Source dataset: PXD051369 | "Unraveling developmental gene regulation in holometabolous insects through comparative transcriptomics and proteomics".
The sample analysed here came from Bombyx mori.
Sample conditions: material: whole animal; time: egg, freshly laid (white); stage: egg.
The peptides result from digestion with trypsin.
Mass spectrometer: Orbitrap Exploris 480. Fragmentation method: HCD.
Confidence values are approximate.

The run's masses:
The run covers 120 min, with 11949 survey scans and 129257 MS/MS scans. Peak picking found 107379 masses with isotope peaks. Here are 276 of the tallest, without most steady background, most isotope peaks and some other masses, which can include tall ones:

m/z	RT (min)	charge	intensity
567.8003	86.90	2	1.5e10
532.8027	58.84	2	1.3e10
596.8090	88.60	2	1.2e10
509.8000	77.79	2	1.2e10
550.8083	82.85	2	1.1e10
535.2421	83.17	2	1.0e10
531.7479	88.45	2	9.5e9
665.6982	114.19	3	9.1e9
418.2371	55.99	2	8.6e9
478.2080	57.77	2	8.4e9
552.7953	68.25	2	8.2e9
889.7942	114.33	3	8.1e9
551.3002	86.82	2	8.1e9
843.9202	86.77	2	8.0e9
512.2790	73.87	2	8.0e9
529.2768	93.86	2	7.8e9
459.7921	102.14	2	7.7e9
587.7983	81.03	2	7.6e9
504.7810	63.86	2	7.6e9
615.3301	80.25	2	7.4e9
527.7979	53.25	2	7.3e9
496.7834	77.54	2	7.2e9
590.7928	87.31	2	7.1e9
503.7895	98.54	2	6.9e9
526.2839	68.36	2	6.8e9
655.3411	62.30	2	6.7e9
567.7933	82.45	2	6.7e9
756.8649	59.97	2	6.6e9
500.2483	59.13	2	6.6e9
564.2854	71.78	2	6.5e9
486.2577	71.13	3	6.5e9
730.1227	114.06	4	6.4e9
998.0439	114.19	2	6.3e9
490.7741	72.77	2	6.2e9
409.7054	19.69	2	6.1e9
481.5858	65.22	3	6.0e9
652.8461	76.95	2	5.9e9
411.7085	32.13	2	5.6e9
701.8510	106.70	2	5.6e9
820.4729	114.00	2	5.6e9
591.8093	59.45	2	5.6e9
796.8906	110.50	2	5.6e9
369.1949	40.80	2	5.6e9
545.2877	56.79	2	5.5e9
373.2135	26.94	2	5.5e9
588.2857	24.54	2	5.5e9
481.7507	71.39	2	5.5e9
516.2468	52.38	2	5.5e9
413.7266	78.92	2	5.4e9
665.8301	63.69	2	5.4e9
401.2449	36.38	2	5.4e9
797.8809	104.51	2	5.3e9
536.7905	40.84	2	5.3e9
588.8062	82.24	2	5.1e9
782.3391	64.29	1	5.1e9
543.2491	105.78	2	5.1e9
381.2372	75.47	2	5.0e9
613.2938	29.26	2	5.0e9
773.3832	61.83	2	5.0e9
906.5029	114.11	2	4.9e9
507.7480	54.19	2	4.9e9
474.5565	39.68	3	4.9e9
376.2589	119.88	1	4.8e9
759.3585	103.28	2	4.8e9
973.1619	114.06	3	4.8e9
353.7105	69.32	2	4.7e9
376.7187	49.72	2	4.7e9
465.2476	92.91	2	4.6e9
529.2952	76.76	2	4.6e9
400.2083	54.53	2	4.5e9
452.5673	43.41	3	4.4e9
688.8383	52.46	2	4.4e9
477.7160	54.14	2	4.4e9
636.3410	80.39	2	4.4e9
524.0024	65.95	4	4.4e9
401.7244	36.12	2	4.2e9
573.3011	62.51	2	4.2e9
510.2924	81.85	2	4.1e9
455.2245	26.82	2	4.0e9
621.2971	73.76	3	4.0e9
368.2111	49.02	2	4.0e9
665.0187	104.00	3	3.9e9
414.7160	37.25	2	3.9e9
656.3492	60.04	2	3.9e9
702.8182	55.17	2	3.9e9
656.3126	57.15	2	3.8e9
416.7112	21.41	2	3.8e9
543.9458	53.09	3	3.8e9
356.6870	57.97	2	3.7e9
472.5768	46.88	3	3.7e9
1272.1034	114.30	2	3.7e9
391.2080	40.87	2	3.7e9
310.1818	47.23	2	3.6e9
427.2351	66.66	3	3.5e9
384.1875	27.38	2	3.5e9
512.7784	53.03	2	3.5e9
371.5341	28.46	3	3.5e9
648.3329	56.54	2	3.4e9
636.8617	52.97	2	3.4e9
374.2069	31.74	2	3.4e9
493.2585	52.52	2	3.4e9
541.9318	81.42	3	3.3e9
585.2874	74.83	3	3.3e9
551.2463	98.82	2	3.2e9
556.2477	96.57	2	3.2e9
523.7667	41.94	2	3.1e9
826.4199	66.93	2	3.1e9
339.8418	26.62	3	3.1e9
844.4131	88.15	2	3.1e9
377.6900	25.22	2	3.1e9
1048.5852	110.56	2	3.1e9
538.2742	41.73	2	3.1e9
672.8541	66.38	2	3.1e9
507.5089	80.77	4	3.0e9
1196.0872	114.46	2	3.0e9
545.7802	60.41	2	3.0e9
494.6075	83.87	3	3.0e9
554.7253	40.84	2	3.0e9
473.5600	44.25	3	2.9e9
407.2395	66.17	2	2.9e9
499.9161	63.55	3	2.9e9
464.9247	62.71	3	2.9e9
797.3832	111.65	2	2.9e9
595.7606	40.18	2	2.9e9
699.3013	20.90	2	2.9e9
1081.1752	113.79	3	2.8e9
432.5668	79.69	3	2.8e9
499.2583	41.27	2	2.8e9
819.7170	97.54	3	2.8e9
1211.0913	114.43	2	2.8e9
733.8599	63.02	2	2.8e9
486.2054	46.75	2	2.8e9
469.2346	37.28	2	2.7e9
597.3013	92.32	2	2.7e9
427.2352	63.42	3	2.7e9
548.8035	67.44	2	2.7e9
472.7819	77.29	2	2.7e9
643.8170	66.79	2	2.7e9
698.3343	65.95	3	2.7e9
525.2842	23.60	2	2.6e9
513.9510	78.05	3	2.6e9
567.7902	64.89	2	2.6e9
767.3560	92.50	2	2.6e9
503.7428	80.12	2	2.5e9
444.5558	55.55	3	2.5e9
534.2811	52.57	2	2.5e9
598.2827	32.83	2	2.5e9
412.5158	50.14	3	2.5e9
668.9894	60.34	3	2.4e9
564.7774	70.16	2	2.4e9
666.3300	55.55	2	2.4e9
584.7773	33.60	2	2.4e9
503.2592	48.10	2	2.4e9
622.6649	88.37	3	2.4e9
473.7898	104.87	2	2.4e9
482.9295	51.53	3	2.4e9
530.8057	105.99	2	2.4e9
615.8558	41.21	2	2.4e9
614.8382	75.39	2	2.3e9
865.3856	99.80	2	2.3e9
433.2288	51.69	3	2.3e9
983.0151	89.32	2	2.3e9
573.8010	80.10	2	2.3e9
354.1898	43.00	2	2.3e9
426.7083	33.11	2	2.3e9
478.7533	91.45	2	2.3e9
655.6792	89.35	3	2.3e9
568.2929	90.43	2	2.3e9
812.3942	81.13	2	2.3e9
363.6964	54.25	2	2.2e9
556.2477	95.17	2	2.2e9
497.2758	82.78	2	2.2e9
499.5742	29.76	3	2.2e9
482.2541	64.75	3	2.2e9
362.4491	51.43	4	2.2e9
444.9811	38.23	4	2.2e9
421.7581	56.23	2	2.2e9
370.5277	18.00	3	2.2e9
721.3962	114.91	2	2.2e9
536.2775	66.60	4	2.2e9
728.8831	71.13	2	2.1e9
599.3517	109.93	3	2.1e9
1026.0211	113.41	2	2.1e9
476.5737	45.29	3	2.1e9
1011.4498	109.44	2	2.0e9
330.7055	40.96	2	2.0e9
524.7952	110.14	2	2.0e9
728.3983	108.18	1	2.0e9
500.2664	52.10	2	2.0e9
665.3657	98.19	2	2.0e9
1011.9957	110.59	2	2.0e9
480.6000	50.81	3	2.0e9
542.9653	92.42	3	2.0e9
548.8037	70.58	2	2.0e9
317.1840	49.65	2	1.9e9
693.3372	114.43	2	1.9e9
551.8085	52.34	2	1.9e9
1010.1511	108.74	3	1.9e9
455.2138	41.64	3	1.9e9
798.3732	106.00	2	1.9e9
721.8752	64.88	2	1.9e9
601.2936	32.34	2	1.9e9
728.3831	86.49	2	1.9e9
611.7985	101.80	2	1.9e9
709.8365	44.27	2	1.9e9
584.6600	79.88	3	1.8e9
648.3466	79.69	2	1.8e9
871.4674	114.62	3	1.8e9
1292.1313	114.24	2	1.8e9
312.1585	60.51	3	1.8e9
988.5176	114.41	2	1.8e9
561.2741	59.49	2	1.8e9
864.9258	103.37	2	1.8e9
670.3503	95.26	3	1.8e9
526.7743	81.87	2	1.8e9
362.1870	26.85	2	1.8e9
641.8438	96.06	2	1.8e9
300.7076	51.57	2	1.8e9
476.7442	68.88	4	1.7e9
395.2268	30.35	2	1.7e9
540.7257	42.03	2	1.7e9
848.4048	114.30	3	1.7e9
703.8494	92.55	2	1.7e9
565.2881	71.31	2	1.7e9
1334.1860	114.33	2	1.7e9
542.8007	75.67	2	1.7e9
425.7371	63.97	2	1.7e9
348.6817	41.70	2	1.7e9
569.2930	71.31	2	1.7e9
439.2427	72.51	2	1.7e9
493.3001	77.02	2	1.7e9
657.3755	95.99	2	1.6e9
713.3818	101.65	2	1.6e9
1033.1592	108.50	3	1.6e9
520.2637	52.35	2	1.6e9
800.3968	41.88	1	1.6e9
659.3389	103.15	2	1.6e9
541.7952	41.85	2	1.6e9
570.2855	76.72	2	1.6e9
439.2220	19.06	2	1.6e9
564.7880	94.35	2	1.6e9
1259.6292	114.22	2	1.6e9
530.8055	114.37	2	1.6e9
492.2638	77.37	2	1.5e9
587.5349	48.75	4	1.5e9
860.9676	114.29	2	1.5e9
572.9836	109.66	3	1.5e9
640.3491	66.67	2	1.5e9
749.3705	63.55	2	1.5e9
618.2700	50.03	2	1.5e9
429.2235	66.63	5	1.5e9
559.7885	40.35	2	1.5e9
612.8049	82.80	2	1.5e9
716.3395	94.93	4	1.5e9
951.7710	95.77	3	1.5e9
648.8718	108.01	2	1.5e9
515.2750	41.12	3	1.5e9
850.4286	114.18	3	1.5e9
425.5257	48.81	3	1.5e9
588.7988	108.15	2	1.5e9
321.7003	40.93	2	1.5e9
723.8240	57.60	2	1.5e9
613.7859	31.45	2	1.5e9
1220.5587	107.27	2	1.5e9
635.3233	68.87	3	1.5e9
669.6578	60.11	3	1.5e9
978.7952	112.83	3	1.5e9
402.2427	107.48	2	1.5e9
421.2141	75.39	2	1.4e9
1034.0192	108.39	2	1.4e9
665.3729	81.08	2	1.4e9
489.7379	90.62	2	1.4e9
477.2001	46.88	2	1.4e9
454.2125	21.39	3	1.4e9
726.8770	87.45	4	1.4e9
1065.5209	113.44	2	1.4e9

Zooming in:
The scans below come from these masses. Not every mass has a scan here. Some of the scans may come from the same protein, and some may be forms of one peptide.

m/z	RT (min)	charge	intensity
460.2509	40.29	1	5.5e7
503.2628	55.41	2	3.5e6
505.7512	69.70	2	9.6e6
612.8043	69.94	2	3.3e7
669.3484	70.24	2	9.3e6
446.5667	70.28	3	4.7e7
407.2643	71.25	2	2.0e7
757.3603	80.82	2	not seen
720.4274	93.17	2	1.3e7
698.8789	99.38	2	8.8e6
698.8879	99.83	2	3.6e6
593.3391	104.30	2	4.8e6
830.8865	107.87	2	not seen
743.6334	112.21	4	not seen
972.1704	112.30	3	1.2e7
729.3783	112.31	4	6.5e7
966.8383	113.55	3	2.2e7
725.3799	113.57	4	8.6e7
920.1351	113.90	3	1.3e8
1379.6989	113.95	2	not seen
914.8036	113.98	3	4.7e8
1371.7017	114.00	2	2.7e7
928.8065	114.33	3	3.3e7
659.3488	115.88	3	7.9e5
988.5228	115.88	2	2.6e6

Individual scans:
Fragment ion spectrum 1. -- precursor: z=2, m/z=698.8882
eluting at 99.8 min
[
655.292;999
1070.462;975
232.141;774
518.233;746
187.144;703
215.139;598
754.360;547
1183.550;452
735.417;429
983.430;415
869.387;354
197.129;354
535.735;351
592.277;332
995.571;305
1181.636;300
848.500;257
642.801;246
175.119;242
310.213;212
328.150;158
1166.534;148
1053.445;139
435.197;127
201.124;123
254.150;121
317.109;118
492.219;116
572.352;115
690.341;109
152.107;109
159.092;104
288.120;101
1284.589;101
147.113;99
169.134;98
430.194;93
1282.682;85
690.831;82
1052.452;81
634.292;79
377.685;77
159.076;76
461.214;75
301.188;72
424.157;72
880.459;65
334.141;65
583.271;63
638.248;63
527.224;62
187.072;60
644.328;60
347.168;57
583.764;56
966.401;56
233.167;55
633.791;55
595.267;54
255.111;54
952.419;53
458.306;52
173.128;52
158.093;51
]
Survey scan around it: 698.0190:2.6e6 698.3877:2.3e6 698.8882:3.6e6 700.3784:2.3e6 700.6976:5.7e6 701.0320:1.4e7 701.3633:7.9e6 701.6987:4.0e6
Putative peptide: LTGEFIYNGILR isolated at M+1 - very strong, 99%
Source protein: Serpin-20 (100272185, C0J8G9)
Peak annotations:
175.119	y1
458.306	y4
572.352	y5
735.417	y6
848.500	y7
995.571	y8
1181.636	y10
1282.682	y11
215.139	b2
158.093	y1-NH3
197.129	b2-H2O
254.150	b3-H2O
187.144	a2
288.120	int(TGE)
334.141	int(GEF)

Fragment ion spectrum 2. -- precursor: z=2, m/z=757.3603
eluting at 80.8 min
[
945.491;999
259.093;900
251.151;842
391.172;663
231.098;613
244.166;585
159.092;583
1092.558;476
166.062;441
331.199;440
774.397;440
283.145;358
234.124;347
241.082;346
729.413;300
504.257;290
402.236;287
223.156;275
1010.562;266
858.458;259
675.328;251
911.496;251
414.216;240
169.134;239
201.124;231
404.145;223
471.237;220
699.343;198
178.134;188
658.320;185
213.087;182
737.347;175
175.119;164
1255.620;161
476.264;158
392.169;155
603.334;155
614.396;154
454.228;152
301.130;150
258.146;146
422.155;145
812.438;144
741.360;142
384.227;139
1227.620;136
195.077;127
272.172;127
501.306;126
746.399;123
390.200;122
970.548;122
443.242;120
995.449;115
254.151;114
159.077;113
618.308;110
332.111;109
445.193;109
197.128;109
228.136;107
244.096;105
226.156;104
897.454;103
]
Putative peptide: EEYFSEDLVASPK - very strong, 99%
Source protein: Serpin-20 (100272185, C0J8G9)
Peak annotations:
244.166	y2
331.199	y3
402.236	y4
501.306	y5
729.413	y7
858.458	y8
945.491	y9
1092.558	y10
1255.620	y11
259.093	b2
422.155	b3
226.156	y2-H2O
384.227	y4-H2O
241.082	b2-H2O
404.145	b3-H2O
231.098	a2
258.146	int(VAS)
332.111	int(SED)
445.193	int(SEDL)

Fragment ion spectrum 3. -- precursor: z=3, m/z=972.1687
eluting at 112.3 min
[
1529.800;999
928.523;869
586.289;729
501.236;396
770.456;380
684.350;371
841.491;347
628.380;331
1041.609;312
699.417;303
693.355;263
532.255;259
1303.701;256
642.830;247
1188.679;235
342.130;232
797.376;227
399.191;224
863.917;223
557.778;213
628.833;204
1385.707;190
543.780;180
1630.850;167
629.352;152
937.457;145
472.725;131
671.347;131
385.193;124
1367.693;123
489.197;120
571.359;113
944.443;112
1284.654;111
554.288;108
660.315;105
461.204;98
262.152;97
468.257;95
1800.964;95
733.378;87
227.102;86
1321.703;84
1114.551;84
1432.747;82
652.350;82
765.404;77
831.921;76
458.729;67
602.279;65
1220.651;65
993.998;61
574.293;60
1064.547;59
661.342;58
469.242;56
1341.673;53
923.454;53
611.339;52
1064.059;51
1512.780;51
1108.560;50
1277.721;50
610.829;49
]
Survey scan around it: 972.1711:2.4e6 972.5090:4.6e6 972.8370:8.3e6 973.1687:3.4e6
Putative peptide: RLM[Oxidation]DQHFGLGLTPEDFLSAAAGPLVSR - very strong, 99%
Source protein: Heat shock protein hsp 19.9 (Hsp19.9, Q5R1P7)
Peak annotations:
262.152	y2
571.359	y5
628.380	y6
699.417	y7
770.456	y8
841.491	y9
928.523	y10
1041.609	y11
1188.679	y12
1303.701	y13
652.350	y13^2+
1432.747	y14
1529.800	y15
765.404	y15^2+
1630.850	y16
1800.964	y18
532.255	b4
660.315	b5
797.376	b6
399.191	b6^2+
944.443	b7
472.725	b7^2+
501.236	b8^2+
1114.551	b9
557.778	b9^2+
586.289	b10^2+
1284.654	b11
642.830	b11^2+
1385.707	b12
693.355	b12^2+
863.917	b15^2+
937.457	b16^2+
993.998	b17^2+
1512.780	y15-NH3
468.257	b4-CH4SO
733.378	b6-CH4SO
1220.651	b11-CH4SO
1321.703	b12-CH4SO
1367.693	b12-H2O
684.350	b12-H2O^2+
227.102	int(PE)
342.130	int(PED)
489.197	int(PEDF)
602.279	int(PEDFL)

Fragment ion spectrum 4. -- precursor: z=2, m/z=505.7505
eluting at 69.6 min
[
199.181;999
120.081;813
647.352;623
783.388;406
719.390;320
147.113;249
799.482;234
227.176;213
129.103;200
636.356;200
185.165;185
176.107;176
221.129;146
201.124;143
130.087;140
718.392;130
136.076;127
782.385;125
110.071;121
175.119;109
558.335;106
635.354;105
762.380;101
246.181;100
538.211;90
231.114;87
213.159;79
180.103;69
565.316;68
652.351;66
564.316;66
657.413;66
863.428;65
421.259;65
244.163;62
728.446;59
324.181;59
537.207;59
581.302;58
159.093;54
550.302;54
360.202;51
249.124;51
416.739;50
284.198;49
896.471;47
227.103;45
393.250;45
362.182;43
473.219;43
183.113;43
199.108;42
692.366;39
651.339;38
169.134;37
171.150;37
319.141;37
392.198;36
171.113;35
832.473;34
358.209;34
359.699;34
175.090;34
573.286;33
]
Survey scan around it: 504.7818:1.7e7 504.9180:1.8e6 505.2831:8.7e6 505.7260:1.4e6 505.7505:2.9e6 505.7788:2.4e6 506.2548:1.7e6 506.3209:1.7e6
Putative peptide: FTDPEVFR - very strong, 99%
Source protein: Serpin-20 (100272185, C0J8G9)
Peak annotations:
175.119	y1
421.259	y3
550.302	y4
647.352	y5
324.181	y5^2+
762.380	y6
863.428	y7
249.124	b2
231.114	b2-H2O
221.129	a2
120.081	immonium F

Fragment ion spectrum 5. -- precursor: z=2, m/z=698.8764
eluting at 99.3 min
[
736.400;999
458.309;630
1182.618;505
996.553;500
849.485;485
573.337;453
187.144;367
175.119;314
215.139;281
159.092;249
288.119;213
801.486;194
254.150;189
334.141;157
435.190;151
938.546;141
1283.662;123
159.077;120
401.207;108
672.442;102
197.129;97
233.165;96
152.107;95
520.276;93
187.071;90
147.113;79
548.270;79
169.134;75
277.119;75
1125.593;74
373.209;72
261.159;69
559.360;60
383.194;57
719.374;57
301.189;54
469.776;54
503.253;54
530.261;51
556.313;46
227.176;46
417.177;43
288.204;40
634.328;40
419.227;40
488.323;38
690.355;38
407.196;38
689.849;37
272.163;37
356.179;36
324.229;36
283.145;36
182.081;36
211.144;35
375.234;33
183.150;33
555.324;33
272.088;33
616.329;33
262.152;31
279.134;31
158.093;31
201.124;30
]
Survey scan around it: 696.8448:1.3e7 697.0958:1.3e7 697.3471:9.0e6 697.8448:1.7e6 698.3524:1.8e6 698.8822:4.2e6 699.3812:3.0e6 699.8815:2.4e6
Putative peptide: LTGEFIYN[Deamidated]GILR - very strong, 99%
Source protein: Serpin-20 (100272185, C0J8G9)
Peak annotations:
175.119	y1
288.204	y2
458.309	y4
573.337	y5
736.400	y6
849.485	y7
996.553	y8
1125.593	y9
1182.618	y10
1283.662	y11
215.139	b2
272.163	b3
401.207	b4
548.270	b5
158.093	y1-NH3
556.313	y5-NH3
719.374	y6-NH3
197.129	b2-H2O
254.150	b3-H2O
383.194	b4-H2O
530.261	b5-H2O
187.144	a2
373.209	a4
520.276	a5
159.077	int(TG)
187.071	int(GE)
227.176	int(IL)
233.165	int(FI-CO)
261.159	int(FI)
277.119	int(EF)
288.119	int(TGE)
334.141	int(GEF)
435.190	int(TGEF)

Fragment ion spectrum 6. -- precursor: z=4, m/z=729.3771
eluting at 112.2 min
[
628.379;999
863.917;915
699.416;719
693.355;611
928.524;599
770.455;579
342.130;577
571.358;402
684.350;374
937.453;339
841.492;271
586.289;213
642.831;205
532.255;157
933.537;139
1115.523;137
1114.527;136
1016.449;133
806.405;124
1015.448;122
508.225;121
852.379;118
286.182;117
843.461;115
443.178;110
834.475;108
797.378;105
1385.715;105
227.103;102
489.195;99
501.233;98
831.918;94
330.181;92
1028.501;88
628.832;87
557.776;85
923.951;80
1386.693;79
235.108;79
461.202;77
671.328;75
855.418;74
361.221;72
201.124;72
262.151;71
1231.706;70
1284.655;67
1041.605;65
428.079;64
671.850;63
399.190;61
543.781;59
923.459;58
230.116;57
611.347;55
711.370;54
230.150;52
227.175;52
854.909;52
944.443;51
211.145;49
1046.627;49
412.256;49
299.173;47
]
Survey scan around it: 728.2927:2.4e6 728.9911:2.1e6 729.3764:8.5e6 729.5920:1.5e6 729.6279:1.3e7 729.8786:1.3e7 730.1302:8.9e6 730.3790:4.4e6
The same neutral mass as scan 3, at another charge and at about the same time. Shared peaks include scan 3's y2, y5, y6, y7, y8, y9, y10 and y11.
Putative peptide: RLM[Oxidation]DQHFGLGLTPEDFLSAAAGPLVSR - very strong, 99%
Source protein: Heat shock protein hsp 19.9 (Hsp19.9, Q5R1P7)
Peak annotations:
262.151	y2
361.221	y3
571.358	y5
286.182	y5^2+
628.379	y6
699.416	y7
770.455	y8
841.492	y9
928.524	y10
1041.605	y11
532.255	b4
797.378	b6
399.190	b6^2+
944.443	b7
501.233	b8^2+
557.776	b9^2+
586.289	b10^2+
1284.655	b11
642.831	b11^2+
1385.715	b12
693.355	b12^2+
806.405	b14^2+
863.917	b15^2+
937.453	b16^2+
611.347	y6-NH3
684.350	b12-H2O^2+
854.909	b15-H2O^2+
1028.501	b18-H2O^2+
201.124	int(LS)
211.145	int(PL)
227.103	int(PE)
230.116	int(SAA)
342.130	int(PED)
443.178	int(TPED)
855.418	b15-H2O^2+ isotope
Another precursor seems to contribute: LIGQIVSSITASLR (2+, m/z 729.44): b2 227.175, b4 412.256, y8 834.475, y9 933.537, y10 1046.627, y12 1231.706

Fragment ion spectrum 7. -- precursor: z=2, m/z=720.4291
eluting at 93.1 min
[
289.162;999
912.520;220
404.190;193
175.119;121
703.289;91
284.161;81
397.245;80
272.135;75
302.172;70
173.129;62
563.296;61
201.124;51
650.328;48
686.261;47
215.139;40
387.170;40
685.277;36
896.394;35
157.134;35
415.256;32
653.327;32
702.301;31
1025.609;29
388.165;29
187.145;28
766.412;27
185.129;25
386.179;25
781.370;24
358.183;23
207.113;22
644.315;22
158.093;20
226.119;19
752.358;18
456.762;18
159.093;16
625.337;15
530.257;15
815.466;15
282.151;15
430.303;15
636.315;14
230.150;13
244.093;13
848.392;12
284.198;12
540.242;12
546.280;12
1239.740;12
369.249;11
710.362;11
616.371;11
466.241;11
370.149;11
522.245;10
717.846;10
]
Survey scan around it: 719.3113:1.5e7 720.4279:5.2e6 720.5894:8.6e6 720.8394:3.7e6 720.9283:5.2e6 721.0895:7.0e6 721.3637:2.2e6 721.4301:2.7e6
Putative peptide: TVTIIPGAAGEGIIK - very strong, 99%
Source protein: Serpin-20 (100272185, C0J8G9)
Peak annotations:
430.303	y4
616.371	y6
815.466	y9
912.520	y10
456.762	y10^2+
1025.609	y11
1239.740	y13
201.124	b2
302.172	b3
415.256	b4
284.161	b3-H2O
397.245	b4-H2O
173.129	a2
226.119	int(PGA)
244.093	int(GEG)
Another precursor seems to contribute: AIVM[Oxidation]AHAPDHVEFSVSFQDMSPQYR (4+, m/z 720.34): y1 175.119, b2 185.129, b3 284.198, y3 466.241, y4 563.296, y5 650.328, y6 781.370, y7 896.394

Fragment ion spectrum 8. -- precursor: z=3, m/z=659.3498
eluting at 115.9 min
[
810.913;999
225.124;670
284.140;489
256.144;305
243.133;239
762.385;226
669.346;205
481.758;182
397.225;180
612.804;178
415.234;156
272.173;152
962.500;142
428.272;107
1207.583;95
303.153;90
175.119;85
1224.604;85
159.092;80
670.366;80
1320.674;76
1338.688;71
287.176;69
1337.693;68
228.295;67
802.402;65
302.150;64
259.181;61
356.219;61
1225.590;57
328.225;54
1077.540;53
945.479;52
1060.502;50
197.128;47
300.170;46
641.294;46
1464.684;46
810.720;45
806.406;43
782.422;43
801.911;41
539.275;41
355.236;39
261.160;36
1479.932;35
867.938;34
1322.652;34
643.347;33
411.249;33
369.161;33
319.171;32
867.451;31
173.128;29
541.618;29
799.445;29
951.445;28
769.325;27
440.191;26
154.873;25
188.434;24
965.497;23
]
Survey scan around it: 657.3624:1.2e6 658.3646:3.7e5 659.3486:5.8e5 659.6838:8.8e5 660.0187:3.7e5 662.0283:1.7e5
Putative peptide: [Acetyl]-SLIPWLFDYEIERPR - very strong, 99%
Source protein: Heat shock protein hsp 19.9 (Hsp19.9, Q5R1P7)
Peak annotations:
175.119	y1
272.173	y2
428.272	y3
799.445	y6
962.500	y7
481.758	y7^2+
1077.540	y8
539.275	y8^2+
1224.604	y9
612.804	y9^2+
1337.693	y10
669.346	y10^2+
762.385	y11^2+
810.913	y12^2+
867.451	y13^2+
243.133	b2
356.219	b3
411.249	y3-NH3
782.422	y6-NH3
945.479	y7-NH3
1060.502	y8-NH3
1207.583	y9-NH3
1320.674	y10-NH3
801.911	y12-H2O^2+
802.402	y12-NH3^2+
225.124	b2-H2O
328.225	a3
256.144	int(PW-CO)
261.160	int(LF)
284.140	int(PW)
300.170	int(WL)
397.225	int(IPW)
159.092	immonium W
1338.688	y10 isotope

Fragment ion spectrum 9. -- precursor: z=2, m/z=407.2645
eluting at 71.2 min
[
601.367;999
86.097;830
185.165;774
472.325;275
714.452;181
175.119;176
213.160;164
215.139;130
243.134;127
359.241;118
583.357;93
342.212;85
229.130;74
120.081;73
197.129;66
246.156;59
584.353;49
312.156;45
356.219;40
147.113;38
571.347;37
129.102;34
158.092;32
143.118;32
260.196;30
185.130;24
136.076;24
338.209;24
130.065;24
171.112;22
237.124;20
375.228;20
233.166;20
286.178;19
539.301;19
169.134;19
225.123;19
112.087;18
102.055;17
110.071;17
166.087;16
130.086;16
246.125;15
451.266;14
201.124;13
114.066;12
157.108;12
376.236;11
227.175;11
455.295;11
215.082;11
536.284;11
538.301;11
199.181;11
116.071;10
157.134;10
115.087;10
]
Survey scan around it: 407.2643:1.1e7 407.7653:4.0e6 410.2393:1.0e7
Putative peptide: VIEILAR - very strong, 98%
Source protein: Serpin-20 (100272185, C0J8G9)
Peak annotations:
175.119	y1
246.156	y2
359.241	y3
472.325	y4
601.367	y5
714.452	y6
213.160	b2
157.108	y1-H2O
158.092	y1-NH3
229.130	y2-NH3
342.212	y3-NH3
583.357	y5-H2O
185.165	a2
157.134	int(LA-CO)
185.130	int(LA)
199.181	int(IL-CO)
215.139	int(IE-CO)
225.123	int(IE-H2O)
227.175	int(IL)
243.134	int(IE)
338.209	int(IEI-H2O)
356.219	int(IEI)
86.097	immonium L/I
102.055	immonium E
112.087	immonium R-NH3

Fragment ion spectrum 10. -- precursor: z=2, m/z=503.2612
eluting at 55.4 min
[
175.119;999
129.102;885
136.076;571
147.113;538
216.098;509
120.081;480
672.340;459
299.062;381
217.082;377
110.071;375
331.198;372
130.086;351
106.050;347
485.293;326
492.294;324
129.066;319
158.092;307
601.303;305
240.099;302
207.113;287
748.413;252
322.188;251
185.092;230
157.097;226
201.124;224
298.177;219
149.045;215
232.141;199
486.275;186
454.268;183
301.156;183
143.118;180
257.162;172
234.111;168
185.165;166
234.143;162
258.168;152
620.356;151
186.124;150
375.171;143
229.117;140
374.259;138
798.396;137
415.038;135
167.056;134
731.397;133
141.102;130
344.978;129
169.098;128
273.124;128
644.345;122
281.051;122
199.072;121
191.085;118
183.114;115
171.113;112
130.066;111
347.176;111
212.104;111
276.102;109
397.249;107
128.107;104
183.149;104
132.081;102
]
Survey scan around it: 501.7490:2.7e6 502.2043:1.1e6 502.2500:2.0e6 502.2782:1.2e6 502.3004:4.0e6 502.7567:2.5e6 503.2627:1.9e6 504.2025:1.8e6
Putative peptide: SPIVGM[Oxidation]AVQS isolated at M+1 - very strong, 99%
Source protein: Serpin-20 (100272185, C0J8G9)
Peak annotations:
106.050	y1
234.111	y2
185.092	b2
298.177	b3
397.249	b4
454.268	b5
601.303	b6
672.340	b7
216.098	y2-H2O
217.082	y2-NH3
157.097	a2
644.345	a7
276.102	int(GM[Oxidation]A)
375.171	int(VGM[Oxidation]A)

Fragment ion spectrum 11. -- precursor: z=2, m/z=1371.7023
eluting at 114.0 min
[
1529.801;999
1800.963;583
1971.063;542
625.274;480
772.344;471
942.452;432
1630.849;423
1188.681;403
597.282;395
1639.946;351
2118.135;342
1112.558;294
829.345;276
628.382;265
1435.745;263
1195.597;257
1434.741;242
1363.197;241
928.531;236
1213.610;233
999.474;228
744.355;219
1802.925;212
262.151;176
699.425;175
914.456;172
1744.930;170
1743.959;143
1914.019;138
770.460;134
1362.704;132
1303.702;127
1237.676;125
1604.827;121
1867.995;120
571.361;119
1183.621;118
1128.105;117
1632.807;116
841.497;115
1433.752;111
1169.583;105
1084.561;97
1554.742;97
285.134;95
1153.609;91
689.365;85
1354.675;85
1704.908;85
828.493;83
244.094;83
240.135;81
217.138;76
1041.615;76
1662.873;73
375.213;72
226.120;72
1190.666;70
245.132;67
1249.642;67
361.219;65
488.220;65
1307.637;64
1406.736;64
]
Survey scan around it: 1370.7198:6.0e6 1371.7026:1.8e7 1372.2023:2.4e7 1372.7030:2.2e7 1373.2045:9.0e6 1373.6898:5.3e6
Relative to scan 6, this peptide measures about 172.09 Da lighter. Recurring here: scan 6's y3, y5, y6, y7, y8, y9, y10 and y11. Shifted by that mass: scan 6's b6 to 625.274 (b5 here), b7 to 772.344 (b6 here), b11 to 1112.558 (b10 here), b12 to 1213.610 (b11 here).
Putative peptide: LMDQHFGLGLTPEDFLSAAAGPLVSR - very strong, 99%
Source protein: Heat shock protein hsp 19.9 (Hsp19.9, Q5R1P7)
Peak annotations:
262.151	y2
361.219	y3
571.361	y5
628.382	y6
699.425	y7
770.460	y8
841.497	y9
928.531	y10
1041.615	y11
1188.681	y12
1303.702	y13
1529.801	y15
1630.849	y16
1743.959	y17
1800.963	y18
1914.019	y19
1971.063	y20
2118.135	y21
1128.105	y22^2+
1249.642	y24^2+
245.132	b2
488.220	b4
625.274	b5
772.344	b6
942.452	b8
999.474	b9
1112.558	b10
1213.610	b11
1554.742	b14
1183.621	y23-NH3^2+
1195.597	b11-H2O
217.138	a2
597.282	a5
744.355	a6
914.456	a8
1084.561	a10
1362.704	precursor-H2O^2+
1363.197	precursor-NH3^2+
226.120	int(AGP)
244.094	int(DQ)
285.134	int(HF)

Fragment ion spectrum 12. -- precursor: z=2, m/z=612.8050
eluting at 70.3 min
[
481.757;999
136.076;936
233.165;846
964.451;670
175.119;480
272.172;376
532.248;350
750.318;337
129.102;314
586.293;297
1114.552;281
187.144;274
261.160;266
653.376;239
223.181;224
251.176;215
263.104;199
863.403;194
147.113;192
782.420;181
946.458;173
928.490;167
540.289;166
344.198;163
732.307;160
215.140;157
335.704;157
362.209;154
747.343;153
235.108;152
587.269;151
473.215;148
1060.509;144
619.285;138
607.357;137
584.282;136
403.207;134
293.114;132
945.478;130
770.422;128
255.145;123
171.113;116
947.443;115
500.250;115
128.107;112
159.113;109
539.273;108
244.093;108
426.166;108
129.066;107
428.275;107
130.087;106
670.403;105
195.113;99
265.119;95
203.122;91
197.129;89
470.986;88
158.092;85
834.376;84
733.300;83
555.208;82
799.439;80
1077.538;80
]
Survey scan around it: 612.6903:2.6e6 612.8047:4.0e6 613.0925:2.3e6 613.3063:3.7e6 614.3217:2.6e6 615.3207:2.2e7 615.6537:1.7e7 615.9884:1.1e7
Relative to scan 8, this peptide measures about 751.43 Da lighter. Recurring here: that scan's y1, y2, y3, y6, y7^2+, y8 and y8^2+.
Putative peptide: FDYEIERPR - very strong, 99%
Source protein: Heat shock protein hsp 19.9 (Hsp19.9, Q5R1P7)
Peak annotations:
175.119	y1
272.172	y2
428.275	y3
670.403	y5
335.704	y5^2+
799.439	y6
481.757	y7^2+
1077.538	y8
539.273	y8^2+
263.104	b2
426.166	b3
555.208	b4
158.092	y1-NH3
255.145	y2-NH3
540.289	y4-NH3
653.376	y5-NH3
782.420	y6-NH3
945.478	y7-NH3
1060.509	y8-NH3
235.108	a2
136.076	immonium Y

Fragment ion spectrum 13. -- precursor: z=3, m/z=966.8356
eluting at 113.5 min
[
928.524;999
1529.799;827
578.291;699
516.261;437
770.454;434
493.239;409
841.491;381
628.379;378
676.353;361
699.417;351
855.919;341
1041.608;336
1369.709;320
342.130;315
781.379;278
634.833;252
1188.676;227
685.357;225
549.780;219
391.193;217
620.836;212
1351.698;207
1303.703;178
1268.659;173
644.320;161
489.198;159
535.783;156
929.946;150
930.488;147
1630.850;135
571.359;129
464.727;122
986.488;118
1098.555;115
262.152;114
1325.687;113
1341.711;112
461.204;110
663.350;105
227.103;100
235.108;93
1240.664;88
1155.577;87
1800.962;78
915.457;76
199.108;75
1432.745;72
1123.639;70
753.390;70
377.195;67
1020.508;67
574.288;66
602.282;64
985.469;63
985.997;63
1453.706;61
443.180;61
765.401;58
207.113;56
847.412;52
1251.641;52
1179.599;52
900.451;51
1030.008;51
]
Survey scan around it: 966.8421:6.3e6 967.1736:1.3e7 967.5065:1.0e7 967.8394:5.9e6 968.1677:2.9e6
Compared with scan 6, this peptide measures about 15.99 Da lighter. Shared peaks include scan 6's y2, y5, y6, y7, y8, y9, y10 and y11. Shifted by that mass, divided by the ion's charge: scan 6's b4 to 516.261, b6 to 781.379, b6^2+ to 391.193, b8^2+ to 493.239, b9^2+ to 549.780.
Putative peptide: RLMDQHFGLGLTPEDFLSAAAGPLVSR - very strong, 99%
Source protein: Heat shock protein hsp 19.9 (Hsp19.9, Q5R1P7)
Peak annotations:
262.152	y2
571.359	y5
628.379	y6
699.417	y7
770.454	y8
841.491	y9
928.524	y10
1041.608	y11
1188.676	y12
1303.703	y13
1432.745	y14
1529.799	y15
765.401	y15^2+
1630.850	y16
1800.962	y18
516.261	b4
644.320	b5
781.379	b6
391.193	b6^2+
464.727	b7^2+
985.469	b8
493.239	b8^2+
1098.555	b9
549.780	b9^2+
1155.577	b10
578.291	b10^2+
1268.659	b11
634.833	b11^2+
1369.709	b12
685.357	b12^2+
855.919	b15^2+
985.997	b17^2+
1251.641	b11-NH3
1351.698	b12-H2O
676.353	b12-H2O^2+
847.412	b15-NH3^2+
1020.508	b18-H2O^2+
1240.664	a11
1341.711	a12
199.108	int(TP)
227.103	int(PE)
342.130	int(PED)
443.180	int(TPED)
489.198	int(PEDF)
602.282	int(PEDFL)

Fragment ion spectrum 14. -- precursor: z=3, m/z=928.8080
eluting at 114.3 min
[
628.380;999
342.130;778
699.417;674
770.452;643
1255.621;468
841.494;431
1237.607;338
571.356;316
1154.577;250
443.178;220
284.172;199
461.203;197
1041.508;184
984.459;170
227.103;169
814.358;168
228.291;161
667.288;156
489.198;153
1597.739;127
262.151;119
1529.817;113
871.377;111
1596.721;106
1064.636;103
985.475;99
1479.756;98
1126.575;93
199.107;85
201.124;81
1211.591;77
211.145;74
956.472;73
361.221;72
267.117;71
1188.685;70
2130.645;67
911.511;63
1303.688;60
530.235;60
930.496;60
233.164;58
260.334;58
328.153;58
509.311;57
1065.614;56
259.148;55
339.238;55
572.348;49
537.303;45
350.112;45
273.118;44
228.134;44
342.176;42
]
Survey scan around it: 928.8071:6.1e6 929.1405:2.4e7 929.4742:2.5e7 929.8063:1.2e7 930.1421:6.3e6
Against scan 11, this peptide measures about 42.01 Da heavier. Recurring here: that scan's y5, y6, y7, y8, y9, y12, y13 and y15. Shifted by that mass: that scan's b4 to 530.235, b5 to 667.288, b6 to 814.358, b8 to 984.459, b10 to 1154.577.
Putative peptide: [Delta:H(2)C(2)]-LM[Oxidation]DQHFGLGLTPEDFLSAAAGPLVSR - moderate, 80%
Source protein: Heat shock protein hsp 19.9 (Hsp19.9, Q5R1P7), if the peptide is right
Peak annotations:
262.151	y2
361.221	y3
571.356	y5
628.380	y6
699.417	y7
770.452	y8
841.494	y9
1188.685	y12
1303.688	y13
1529.817	y15
530.235	b4
667.288	b5
814.358	b6
871.377	b7
984.459	b8
1154.577	b10
1255.621	b11
1596.721	b14
911.511	y10-NH3
1237.607	b11-H2O
259.148	a2
956.472	a8
1126.575	a10
199.107	int(TP)
201.124	int(LS)
211.145	int(PL)
227.103	int(PE)
228.134	int(GLG)
328.153	int(TPE)
342.130	int(PED)
443.178	int(TPED)
489.198	int(PEDF)

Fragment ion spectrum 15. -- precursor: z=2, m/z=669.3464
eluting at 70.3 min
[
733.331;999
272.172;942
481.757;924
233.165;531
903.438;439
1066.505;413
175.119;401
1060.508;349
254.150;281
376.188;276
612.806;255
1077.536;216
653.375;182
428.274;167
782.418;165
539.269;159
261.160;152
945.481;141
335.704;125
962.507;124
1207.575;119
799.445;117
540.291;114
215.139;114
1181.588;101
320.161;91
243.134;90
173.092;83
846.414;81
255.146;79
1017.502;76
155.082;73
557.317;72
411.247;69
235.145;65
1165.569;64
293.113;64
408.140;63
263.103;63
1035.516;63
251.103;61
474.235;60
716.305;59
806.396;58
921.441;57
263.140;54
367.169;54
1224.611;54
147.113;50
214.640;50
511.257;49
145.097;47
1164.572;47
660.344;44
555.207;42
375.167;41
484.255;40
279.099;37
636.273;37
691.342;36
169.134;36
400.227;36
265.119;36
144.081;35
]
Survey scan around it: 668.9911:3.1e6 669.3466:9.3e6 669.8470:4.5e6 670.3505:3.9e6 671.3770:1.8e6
Compared with scan 12, the neutral mass is about 113.08 Da heavier. Recurring here: scan 12's y1, y2, y3, y5^2+, y6, y7^2+, y8 and y8^2+. Moved by the same mass: scan 12's b2 to 376.188 (b3 here).
Putative peptide: LFDYEIERPR - very strong, 99%
Source protein: Heat shock protein hsp 19.9 (Hsp19.9, Q5R1P7)
Peak annotations:
175.119	y1
272.172	y2
428.274	y3
557.317	y4
335.704	y5^2+
799.445	y6
400.227	y6^2+
962.507	y7
481.757	y7^2+
1077.536	y8
539.269	y8^2+
1224.611	y9
612.806	y9^2+
261.160	b2
376.188	b3
255.146	y2-NH3
411.247	y3-NH3
540.291	y4-NH3
653.375	y5-NH3
782.418	y6-NH3
945.481	y7-NH3
1060.508	y8-NH3
1207.575	y9-NH3
233.165	a2
660.344	precursor-H2O^2+
215.139	int(EI-CO)
243.134	int(EI)
251.103	int(DY-CO)
263.103	int(FD)
265.119	int(YE-CO)
279.099	int(DY)
293.113	int(YE)
408.140	int(DYE)
555.207	int(FDYE)

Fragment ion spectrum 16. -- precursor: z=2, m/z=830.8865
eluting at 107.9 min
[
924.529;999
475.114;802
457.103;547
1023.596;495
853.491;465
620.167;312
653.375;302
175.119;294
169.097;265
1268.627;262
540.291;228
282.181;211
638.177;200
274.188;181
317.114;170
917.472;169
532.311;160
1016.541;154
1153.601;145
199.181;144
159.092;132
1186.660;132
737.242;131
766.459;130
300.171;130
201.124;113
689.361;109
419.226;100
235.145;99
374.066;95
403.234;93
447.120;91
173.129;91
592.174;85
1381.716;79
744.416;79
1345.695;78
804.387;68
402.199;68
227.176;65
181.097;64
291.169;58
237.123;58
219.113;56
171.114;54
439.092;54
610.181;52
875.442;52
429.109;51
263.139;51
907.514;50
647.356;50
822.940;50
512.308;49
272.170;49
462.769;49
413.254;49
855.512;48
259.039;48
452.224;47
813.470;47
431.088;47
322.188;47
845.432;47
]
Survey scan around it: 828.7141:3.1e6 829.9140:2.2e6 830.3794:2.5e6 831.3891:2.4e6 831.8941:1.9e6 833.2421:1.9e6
Putative peptide: C[Pyro-carbamidomethyl]DDTYVASILHEVR - moderate, 75%
Source protein: Serpin-20 (100272185, C0J8G9), if the peptide is right
Peak annotations:
175.119	y1
274.188	y2
403.234	y3
540.291	y4
653.375	y5
766.459	y6
853.491	y7
924.529	y8
462.769	y8^2+
1023.596	y9
512.308	y9^2+
1186.660	y10
259.039	b2
374.066	b3
475.114	b4
638.177	b5
737.242	b6
457.103	b4-H2O
620.167	b5-H2O
447.120	a4
610.181	a5
171.114	int(VA)
173.129	int(SI-CO)
199.181	int(IL-CO)
201.124	int(SI)
227.176	int(IL)
235.145	int(YV-CO)
263.139	int(YV)

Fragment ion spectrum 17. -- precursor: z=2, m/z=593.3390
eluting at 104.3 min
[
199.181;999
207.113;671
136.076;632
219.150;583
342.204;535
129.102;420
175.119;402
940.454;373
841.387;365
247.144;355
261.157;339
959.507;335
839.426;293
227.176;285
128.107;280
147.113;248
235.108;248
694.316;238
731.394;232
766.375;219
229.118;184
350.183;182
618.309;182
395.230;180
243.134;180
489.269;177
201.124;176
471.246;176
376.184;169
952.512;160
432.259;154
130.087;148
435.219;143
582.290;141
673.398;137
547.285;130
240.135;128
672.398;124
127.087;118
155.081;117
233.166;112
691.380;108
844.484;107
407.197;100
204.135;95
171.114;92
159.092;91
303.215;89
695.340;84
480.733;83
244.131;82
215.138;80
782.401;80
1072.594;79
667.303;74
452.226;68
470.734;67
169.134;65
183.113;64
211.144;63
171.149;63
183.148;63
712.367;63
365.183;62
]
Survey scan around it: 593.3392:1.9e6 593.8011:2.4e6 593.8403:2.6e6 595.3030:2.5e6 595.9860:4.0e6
Putative peptide: LLDLLELDNK - very strong, 99%
Source protein: Serpin-20 (100272185, C0J8G9)
Peak annotations:
147.113	y1
261.157	y2
376.184	y3
489.269	y4
618.309	y5
731.394	y6
844.484	y7
959.507	y8
1072.594	y9
227.176	b2
342.204	b3
129.102	y1-H2O
130.087	y1-NH3
244.131	y2-NH3
199.181	a2
471.246	int(DLLE)
Another precursor seems to contribute: SFLGSLFGGSSK (2+, m/z 593.81): b2 235.108, y5 435.219, y6 582.290, y8 782.401, y9 839.426, y10 952.512

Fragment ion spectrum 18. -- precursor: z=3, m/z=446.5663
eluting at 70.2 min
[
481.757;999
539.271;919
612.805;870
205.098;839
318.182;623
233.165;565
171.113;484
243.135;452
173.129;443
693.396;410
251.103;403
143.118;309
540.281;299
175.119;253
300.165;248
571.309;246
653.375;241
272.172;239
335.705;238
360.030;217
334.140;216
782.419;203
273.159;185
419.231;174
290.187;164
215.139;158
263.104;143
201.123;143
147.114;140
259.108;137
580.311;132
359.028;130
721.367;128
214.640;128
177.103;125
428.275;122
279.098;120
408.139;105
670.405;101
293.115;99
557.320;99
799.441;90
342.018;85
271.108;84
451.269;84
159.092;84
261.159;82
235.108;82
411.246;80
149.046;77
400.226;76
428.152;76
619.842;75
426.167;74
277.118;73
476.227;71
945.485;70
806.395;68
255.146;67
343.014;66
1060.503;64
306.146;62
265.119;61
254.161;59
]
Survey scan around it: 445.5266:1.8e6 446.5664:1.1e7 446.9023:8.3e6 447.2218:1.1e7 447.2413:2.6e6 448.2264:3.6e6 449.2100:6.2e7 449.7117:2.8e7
Same neutral mass as scan 15, at another charge and at about the same time. Recurring here: scan 15's y3, y4, y5^2+, y6, y6^2+, y7^2+, y8^2+ and y9^2+.
Putative peptide: LFDYEIERPR - very strong, 99%
Source protein: Heat shock protein hsp 19.9 (Hsp19.9, Q5R1P7)
Peak annotations:
175.119	y1
272.172	y2
428.275	y3
214.640	y3^2+
557.320	y4
670.405	y5
335.705	y5^2+
799.441	y6
400.226	y6^2+
481.757	y7^2+
539.271	y8^2+
612.805	y9^2+
261.159	b2
254.161	y2-H2O
255.146	y2-NH3
411.246	y3-NH3
653.375	y5-NH3
782.419	y6-NH3
945.485	y7-NH3
1060.503	y8-NH3
233.165	a2
215.139	int(EI-CO)
235.108	int(FD-CO)
243.135	int(EI)
251.103	int(DY-CO)
263.104	int(FD)
265.119	int(YE-CO)
279.098	int(DY)
293.115	int(YE)
408.139	int(DYE)
426.167	int(FDY)

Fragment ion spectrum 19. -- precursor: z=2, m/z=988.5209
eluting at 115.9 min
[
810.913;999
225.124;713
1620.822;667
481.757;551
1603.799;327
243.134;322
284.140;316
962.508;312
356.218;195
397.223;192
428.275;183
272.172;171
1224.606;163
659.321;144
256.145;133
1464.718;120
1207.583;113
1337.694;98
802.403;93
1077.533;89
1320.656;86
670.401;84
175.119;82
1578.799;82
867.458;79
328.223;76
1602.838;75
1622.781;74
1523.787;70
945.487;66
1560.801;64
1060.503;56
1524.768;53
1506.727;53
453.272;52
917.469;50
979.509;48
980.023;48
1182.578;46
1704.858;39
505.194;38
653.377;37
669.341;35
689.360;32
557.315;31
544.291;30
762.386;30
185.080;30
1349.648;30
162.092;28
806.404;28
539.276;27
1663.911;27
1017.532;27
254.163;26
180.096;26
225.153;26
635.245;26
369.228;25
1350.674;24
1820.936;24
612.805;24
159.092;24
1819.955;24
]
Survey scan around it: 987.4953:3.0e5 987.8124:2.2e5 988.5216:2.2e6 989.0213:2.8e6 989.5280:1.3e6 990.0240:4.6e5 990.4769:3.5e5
Same neutral mass as scan 8, at another charge and at about the same time. The peaks in common include scan 8's y8^2+, y9, y9^2+, y10, y10^2+, y11^2+, y12^2+ and y13^2+.
Putative peptide: [Acetyl]-SLIPWLFDYEIERPR - very strong, 99%
Source protein: Heat shock protein hsp 19.9 (Hsp19.9, Q5R1P7)
Peak annotations:
175.119	y1
272.172	y2
428.275	y3
557.315	y4
670.401	y5
962.508	y7
481.757	y7^2+
1077.533	y8
539.276	y8^2+
1224.606	y9
612.805	y9^2+
1337.694	y10
669.341	y10^2+
762.386	y11^2+
1620.822	y12
810.913	y12^2+
867.458	y13^2+
243.134	b2
356.218	b3
453.272	b4
1704.858	b13
254.163	y2-H2O
653.377	y5-NH3
945.487	y7-NH3
1060.503	y8-NH3
1207.583	y9-NH3
1320.656	y10-NH3
1506.727	y11-NH3
1603.799	y12-NH3
802.403	y12-NH3^2+
225.124	b2-H2O
328.223	a3
979.509	precursor-H2O^2+
256.145	int(PW-CO)
284.140	int(PW)
397.223	int(IPW)
544.291	int(PWLF)
659.321	int(PWLFD)
159.092	immonium W

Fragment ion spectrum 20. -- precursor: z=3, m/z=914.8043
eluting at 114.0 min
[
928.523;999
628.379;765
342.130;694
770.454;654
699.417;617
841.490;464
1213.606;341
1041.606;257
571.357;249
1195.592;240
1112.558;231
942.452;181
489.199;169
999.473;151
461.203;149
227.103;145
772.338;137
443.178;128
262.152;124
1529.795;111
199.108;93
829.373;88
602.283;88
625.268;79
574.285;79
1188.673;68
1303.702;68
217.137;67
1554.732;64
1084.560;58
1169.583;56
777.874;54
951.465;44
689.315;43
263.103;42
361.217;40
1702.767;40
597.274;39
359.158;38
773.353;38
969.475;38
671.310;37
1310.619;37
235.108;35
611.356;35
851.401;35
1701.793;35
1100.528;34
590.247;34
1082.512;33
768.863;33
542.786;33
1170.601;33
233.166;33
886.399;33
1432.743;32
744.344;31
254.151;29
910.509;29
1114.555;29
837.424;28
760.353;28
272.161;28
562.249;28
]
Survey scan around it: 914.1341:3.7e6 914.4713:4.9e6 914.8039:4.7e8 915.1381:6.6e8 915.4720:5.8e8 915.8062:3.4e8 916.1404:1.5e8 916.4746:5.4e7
Same neutral mass as scan 11, in a different charge state and at about the same time. Recurring here: that scan's y7, y8, y9, y10, y11, y12, y13 and y15.
Putative peptide: LMDQHFGLGLTPEDFLSAAAGPLVSR - very strong, 99%
Source protein: Heat shock protein hsp 19.9 (Hsp19.9, Q5R1P7)
Peak annotations:
262.152	y2
361.217	y3
571.357	y5
628.379	y6
699.417	y7
770.454	y8
841.490	y9
928.523	y10
1041.606	y11
1188.673	y12
1303.702	y13
1432.743	y14
1529.795	y15
829.373	b7
942.452	b8
999.473	b9
1112.558	b10
1213.606	b11
1554.732	b14
777.874	b14^2+
1701.793	b15
851.401	b15^2+
951.465	b17^2+
611.356	y6-NH3
910.509	y10-H2O
1195.592	b11-H2O
768.863	b14-H2O^2+
217.137	a2
1084.560	a10
199.108	int(TP)
227.103	int(PE)
235.108	int(DF-CO)
254.151	int(GLT-H2O)
263.103	int(DF)
272.161	int(GLT)
342.130	int(PED)
443.178	int(TPED)
489.199	int(PEDF)
602.283	int(PEDFL)
689.315	int(PEDFLS)

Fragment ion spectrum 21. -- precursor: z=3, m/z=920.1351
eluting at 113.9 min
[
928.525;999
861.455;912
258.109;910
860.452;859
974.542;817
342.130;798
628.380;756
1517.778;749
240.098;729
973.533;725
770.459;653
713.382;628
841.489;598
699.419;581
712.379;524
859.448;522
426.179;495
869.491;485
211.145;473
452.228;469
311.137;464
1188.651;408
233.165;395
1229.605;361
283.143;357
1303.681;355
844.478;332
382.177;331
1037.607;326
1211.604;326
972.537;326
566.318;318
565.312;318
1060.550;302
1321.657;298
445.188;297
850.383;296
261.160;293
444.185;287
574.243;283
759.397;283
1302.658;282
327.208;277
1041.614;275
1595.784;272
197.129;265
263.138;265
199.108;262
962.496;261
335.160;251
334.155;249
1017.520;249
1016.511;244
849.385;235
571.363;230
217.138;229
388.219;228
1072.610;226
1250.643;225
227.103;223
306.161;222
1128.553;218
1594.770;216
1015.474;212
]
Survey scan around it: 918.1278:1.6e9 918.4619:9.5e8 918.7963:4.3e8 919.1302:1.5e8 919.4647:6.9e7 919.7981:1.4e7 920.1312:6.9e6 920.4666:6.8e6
Relative to scan 20, the neutral mass is about 15.99 Da heavier. Shared peaks include that scan's y5, y6, y7, y8, y9, y10, y11 and y13. Moved by the same mass: scan 20's b9 to 1015.474, b10 to 1128.553, b11 to 1229.605.
Putative peptide: LM[Oxidation]DQHFGLGLTPEDFLSAAAGPLVSR - strong, 90%
Source protein: Heat shock protein hsp 19.9 (Hsp19.9, Q5R1P7)
Peak annotations:
571.363	y5
628.380	y6
699.419	y7
770.459	y8
841.489	y9
928.525	y10
1041.614	y11
1303.681	y13
1015.474	b9
1128.553	b10
1229.605	b11
197.129	b2-CH4SO
1211.604	b11-H2O
850.383	b15-H2O^2+
342.130	int(PED)

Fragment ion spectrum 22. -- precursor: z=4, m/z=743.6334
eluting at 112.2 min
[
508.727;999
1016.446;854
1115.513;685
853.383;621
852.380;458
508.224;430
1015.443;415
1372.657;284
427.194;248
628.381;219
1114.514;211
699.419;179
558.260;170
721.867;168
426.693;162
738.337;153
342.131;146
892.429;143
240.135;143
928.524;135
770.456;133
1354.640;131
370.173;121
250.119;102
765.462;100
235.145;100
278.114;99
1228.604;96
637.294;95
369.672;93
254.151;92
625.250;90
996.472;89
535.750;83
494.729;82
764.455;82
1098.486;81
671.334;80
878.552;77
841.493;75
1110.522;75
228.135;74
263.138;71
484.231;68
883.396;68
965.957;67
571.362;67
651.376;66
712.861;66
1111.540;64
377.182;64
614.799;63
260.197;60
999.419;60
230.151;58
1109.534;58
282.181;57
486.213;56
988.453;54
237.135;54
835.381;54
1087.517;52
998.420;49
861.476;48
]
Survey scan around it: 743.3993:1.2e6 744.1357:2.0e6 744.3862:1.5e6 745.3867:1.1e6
Putative peptide: RLM[Oxidation]DQH[Carbamidomethyl]FGLGLTPEDFLSAAAGPLVSR - very weak, 25%; or [Carbamidomethyl]-RLM[Oxidation]DQHFGLGLTPEDFLSAAAGPLVSR - very weak, 5%
Same sequence; the site is what is uncertain.
Source protein: Heat shock protein hsp 19.9 (Hsp19.9, Q5R1P7), if the peptide is right
Peak annotations, taking the likeliest candidate:
571.362	y5
628.381	y6
699.419	y7
770.456	y8
841.493	y9
928.524	y10
1228.604	b10
614.799	b10^2+
721.867	b12^2+
892.429	b15^2+
965.957	b16^2+
712.861	b12-H2O^2+

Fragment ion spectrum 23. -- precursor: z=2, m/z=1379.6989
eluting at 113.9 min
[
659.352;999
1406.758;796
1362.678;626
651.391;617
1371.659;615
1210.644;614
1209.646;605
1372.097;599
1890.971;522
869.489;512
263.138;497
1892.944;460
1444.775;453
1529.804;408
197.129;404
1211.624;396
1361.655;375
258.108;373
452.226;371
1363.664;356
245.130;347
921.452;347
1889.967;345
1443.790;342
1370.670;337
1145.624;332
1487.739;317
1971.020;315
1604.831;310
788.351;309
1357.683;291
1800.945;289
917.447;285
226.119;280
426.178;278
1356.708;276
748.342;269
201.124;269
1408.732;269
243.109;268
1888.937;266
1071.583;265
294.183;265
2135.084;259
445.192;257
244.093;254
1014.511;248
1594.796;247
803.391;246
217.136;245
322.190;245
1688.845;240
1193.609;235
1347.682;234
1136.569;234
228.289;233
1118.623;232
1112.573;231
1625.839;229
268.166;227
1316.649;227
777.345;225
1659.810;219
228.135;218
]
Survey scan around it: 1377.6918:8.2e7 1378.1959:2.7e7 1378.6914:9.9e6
Compared with scan 11, the neutral mass is about 15.99 Da heavier. Recurring here: that scan's y15 and y18. Shifted by that mass: that scan's b6 to 788.351.
Putative peptide: LM[Oxidation]DQHFGLGLTPEDFLSAAAGPLVSR - weak, 60%
Source protein: Heat shock protein hsp 19.9 (Hsp19.9, Q5R1P7), if the peptide is right
Peak annotations:
1529.804	y15
1800.945	y18
1971.020	y20
788.351	b6
197.129	b2-CH4SO
777.345	b14-NH3^2+
1370.670	precursor-H2O^2+

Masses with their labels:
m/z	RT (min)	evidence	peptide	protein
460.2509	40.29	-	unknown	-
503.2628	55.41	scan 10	SPIVGM[Oxidation]AVQS isolated at M+1	Serpin-20 (C0J8G9)
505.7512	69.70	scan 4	FTDPEVFR	Serpin-20 (C0J8G9)
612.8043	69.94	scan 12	FDYEIERPR	Hsp19.9
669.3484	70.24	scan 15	LFDYEIERPR	Hsp19.9
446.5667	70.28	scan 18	LFDYEIERPR	Hsp19.9
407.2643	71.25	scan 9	VIEILAR	Serpin-20 (C0J8G9)
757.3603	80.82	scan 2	EEYFSEDLVASPK	Serpin-20 (C0J8G9)
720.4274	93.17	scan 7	TVTIIPGAAGEGIIK	Serpin-20 (C0J8G9)
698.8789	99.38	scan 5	LTGEFIYN[Deamidated]GILR	Serpin-20 (C0J8G9)
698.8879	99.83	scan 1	LTGEFIYNGILR isolated at M+1	Serpin-20 (C0J8G9)
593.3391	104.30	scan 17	LLDLLELDNK	Serpin-20 (C0J8G9)
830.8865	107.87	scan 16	C[Pyro-carbamidomethyl]DDTYVASILHEVR (uncertain)	Serpin-20 (C0J8G9), if the peptide is right
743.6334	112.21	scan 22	RLM[Oxidation]DQH[Carbamidomethyl]FGLGLTPEDFLSAAAGPLVSR (only a guess)	Hsp19.9, if the peptide is right
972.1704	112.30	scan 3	RLM[Oxidation]DQHFGLGLTPEDFLSAAAGPLVSR	Hsp19.9
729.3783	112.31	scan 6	RLM[Oxidation]DQHFGLGLTPEDFLSAAAGPLVSR	Hsp19.9
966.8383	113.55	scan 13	RLMDQHFGLGLTPEDFLSAAAGPLVSR	Hsp19.9
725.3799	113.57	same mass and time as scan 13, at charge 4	RLMDQHFGLGLTPEDFLSAAAGPLVSR	Hsp19.9
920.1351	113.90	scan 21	LM[Oxidation]DQHFGLGLTPEDFLSAAAGPLVSR	Hsp19.9
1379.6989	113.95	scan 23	LM[Oxidation]DQHFGLGLTPEDFLSAAAGPLVSR (uncertain)	Hsp19.9, if the peptide is right
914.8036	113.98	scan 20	LMDQHFGLGLTPEDFLSAAAGPLVSR	Hsp19.9
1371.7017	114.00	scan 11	LMDQHFGLGLTPEDFLSAAAGPLVSR	Hsp19.9
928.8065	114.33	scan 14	[Delta:H(2)C(2)]-LM[Oxidation]DQHFGLGLTPEDFLSAAAGPLVSR (uncertain)	Hsp19.9, if the peptide is right
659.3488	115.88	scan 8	[Acetyl]-SLIPWLFDYEIERPR	Hsp19.9
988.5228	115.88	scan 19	[Acetyl]-SLIPWLFDYEIERPR	Hsp19.9

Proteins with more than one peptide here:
- Scans 1, 2, 4, 5, 7, 9, 10 and 17: 7 peptides of Serpin-20 (100272185, C0J8G9). These scans cover residues 37-48, 80-89, 101-113, 215-229, 240-246, 270-277 and 390-399 of its 399 residues. Scan 16 may belong here too.
- Scans 3, 6, 8, 11, 12, 13, 15, 18, 19, 20 and 21: 5 peptides of Heat shock protein hsp 19.9 (Hsp19.9, Q5R1P7). These scans cover residues 2-43 of its 177 residues. Scans 14, 22 and 23 may belong here too.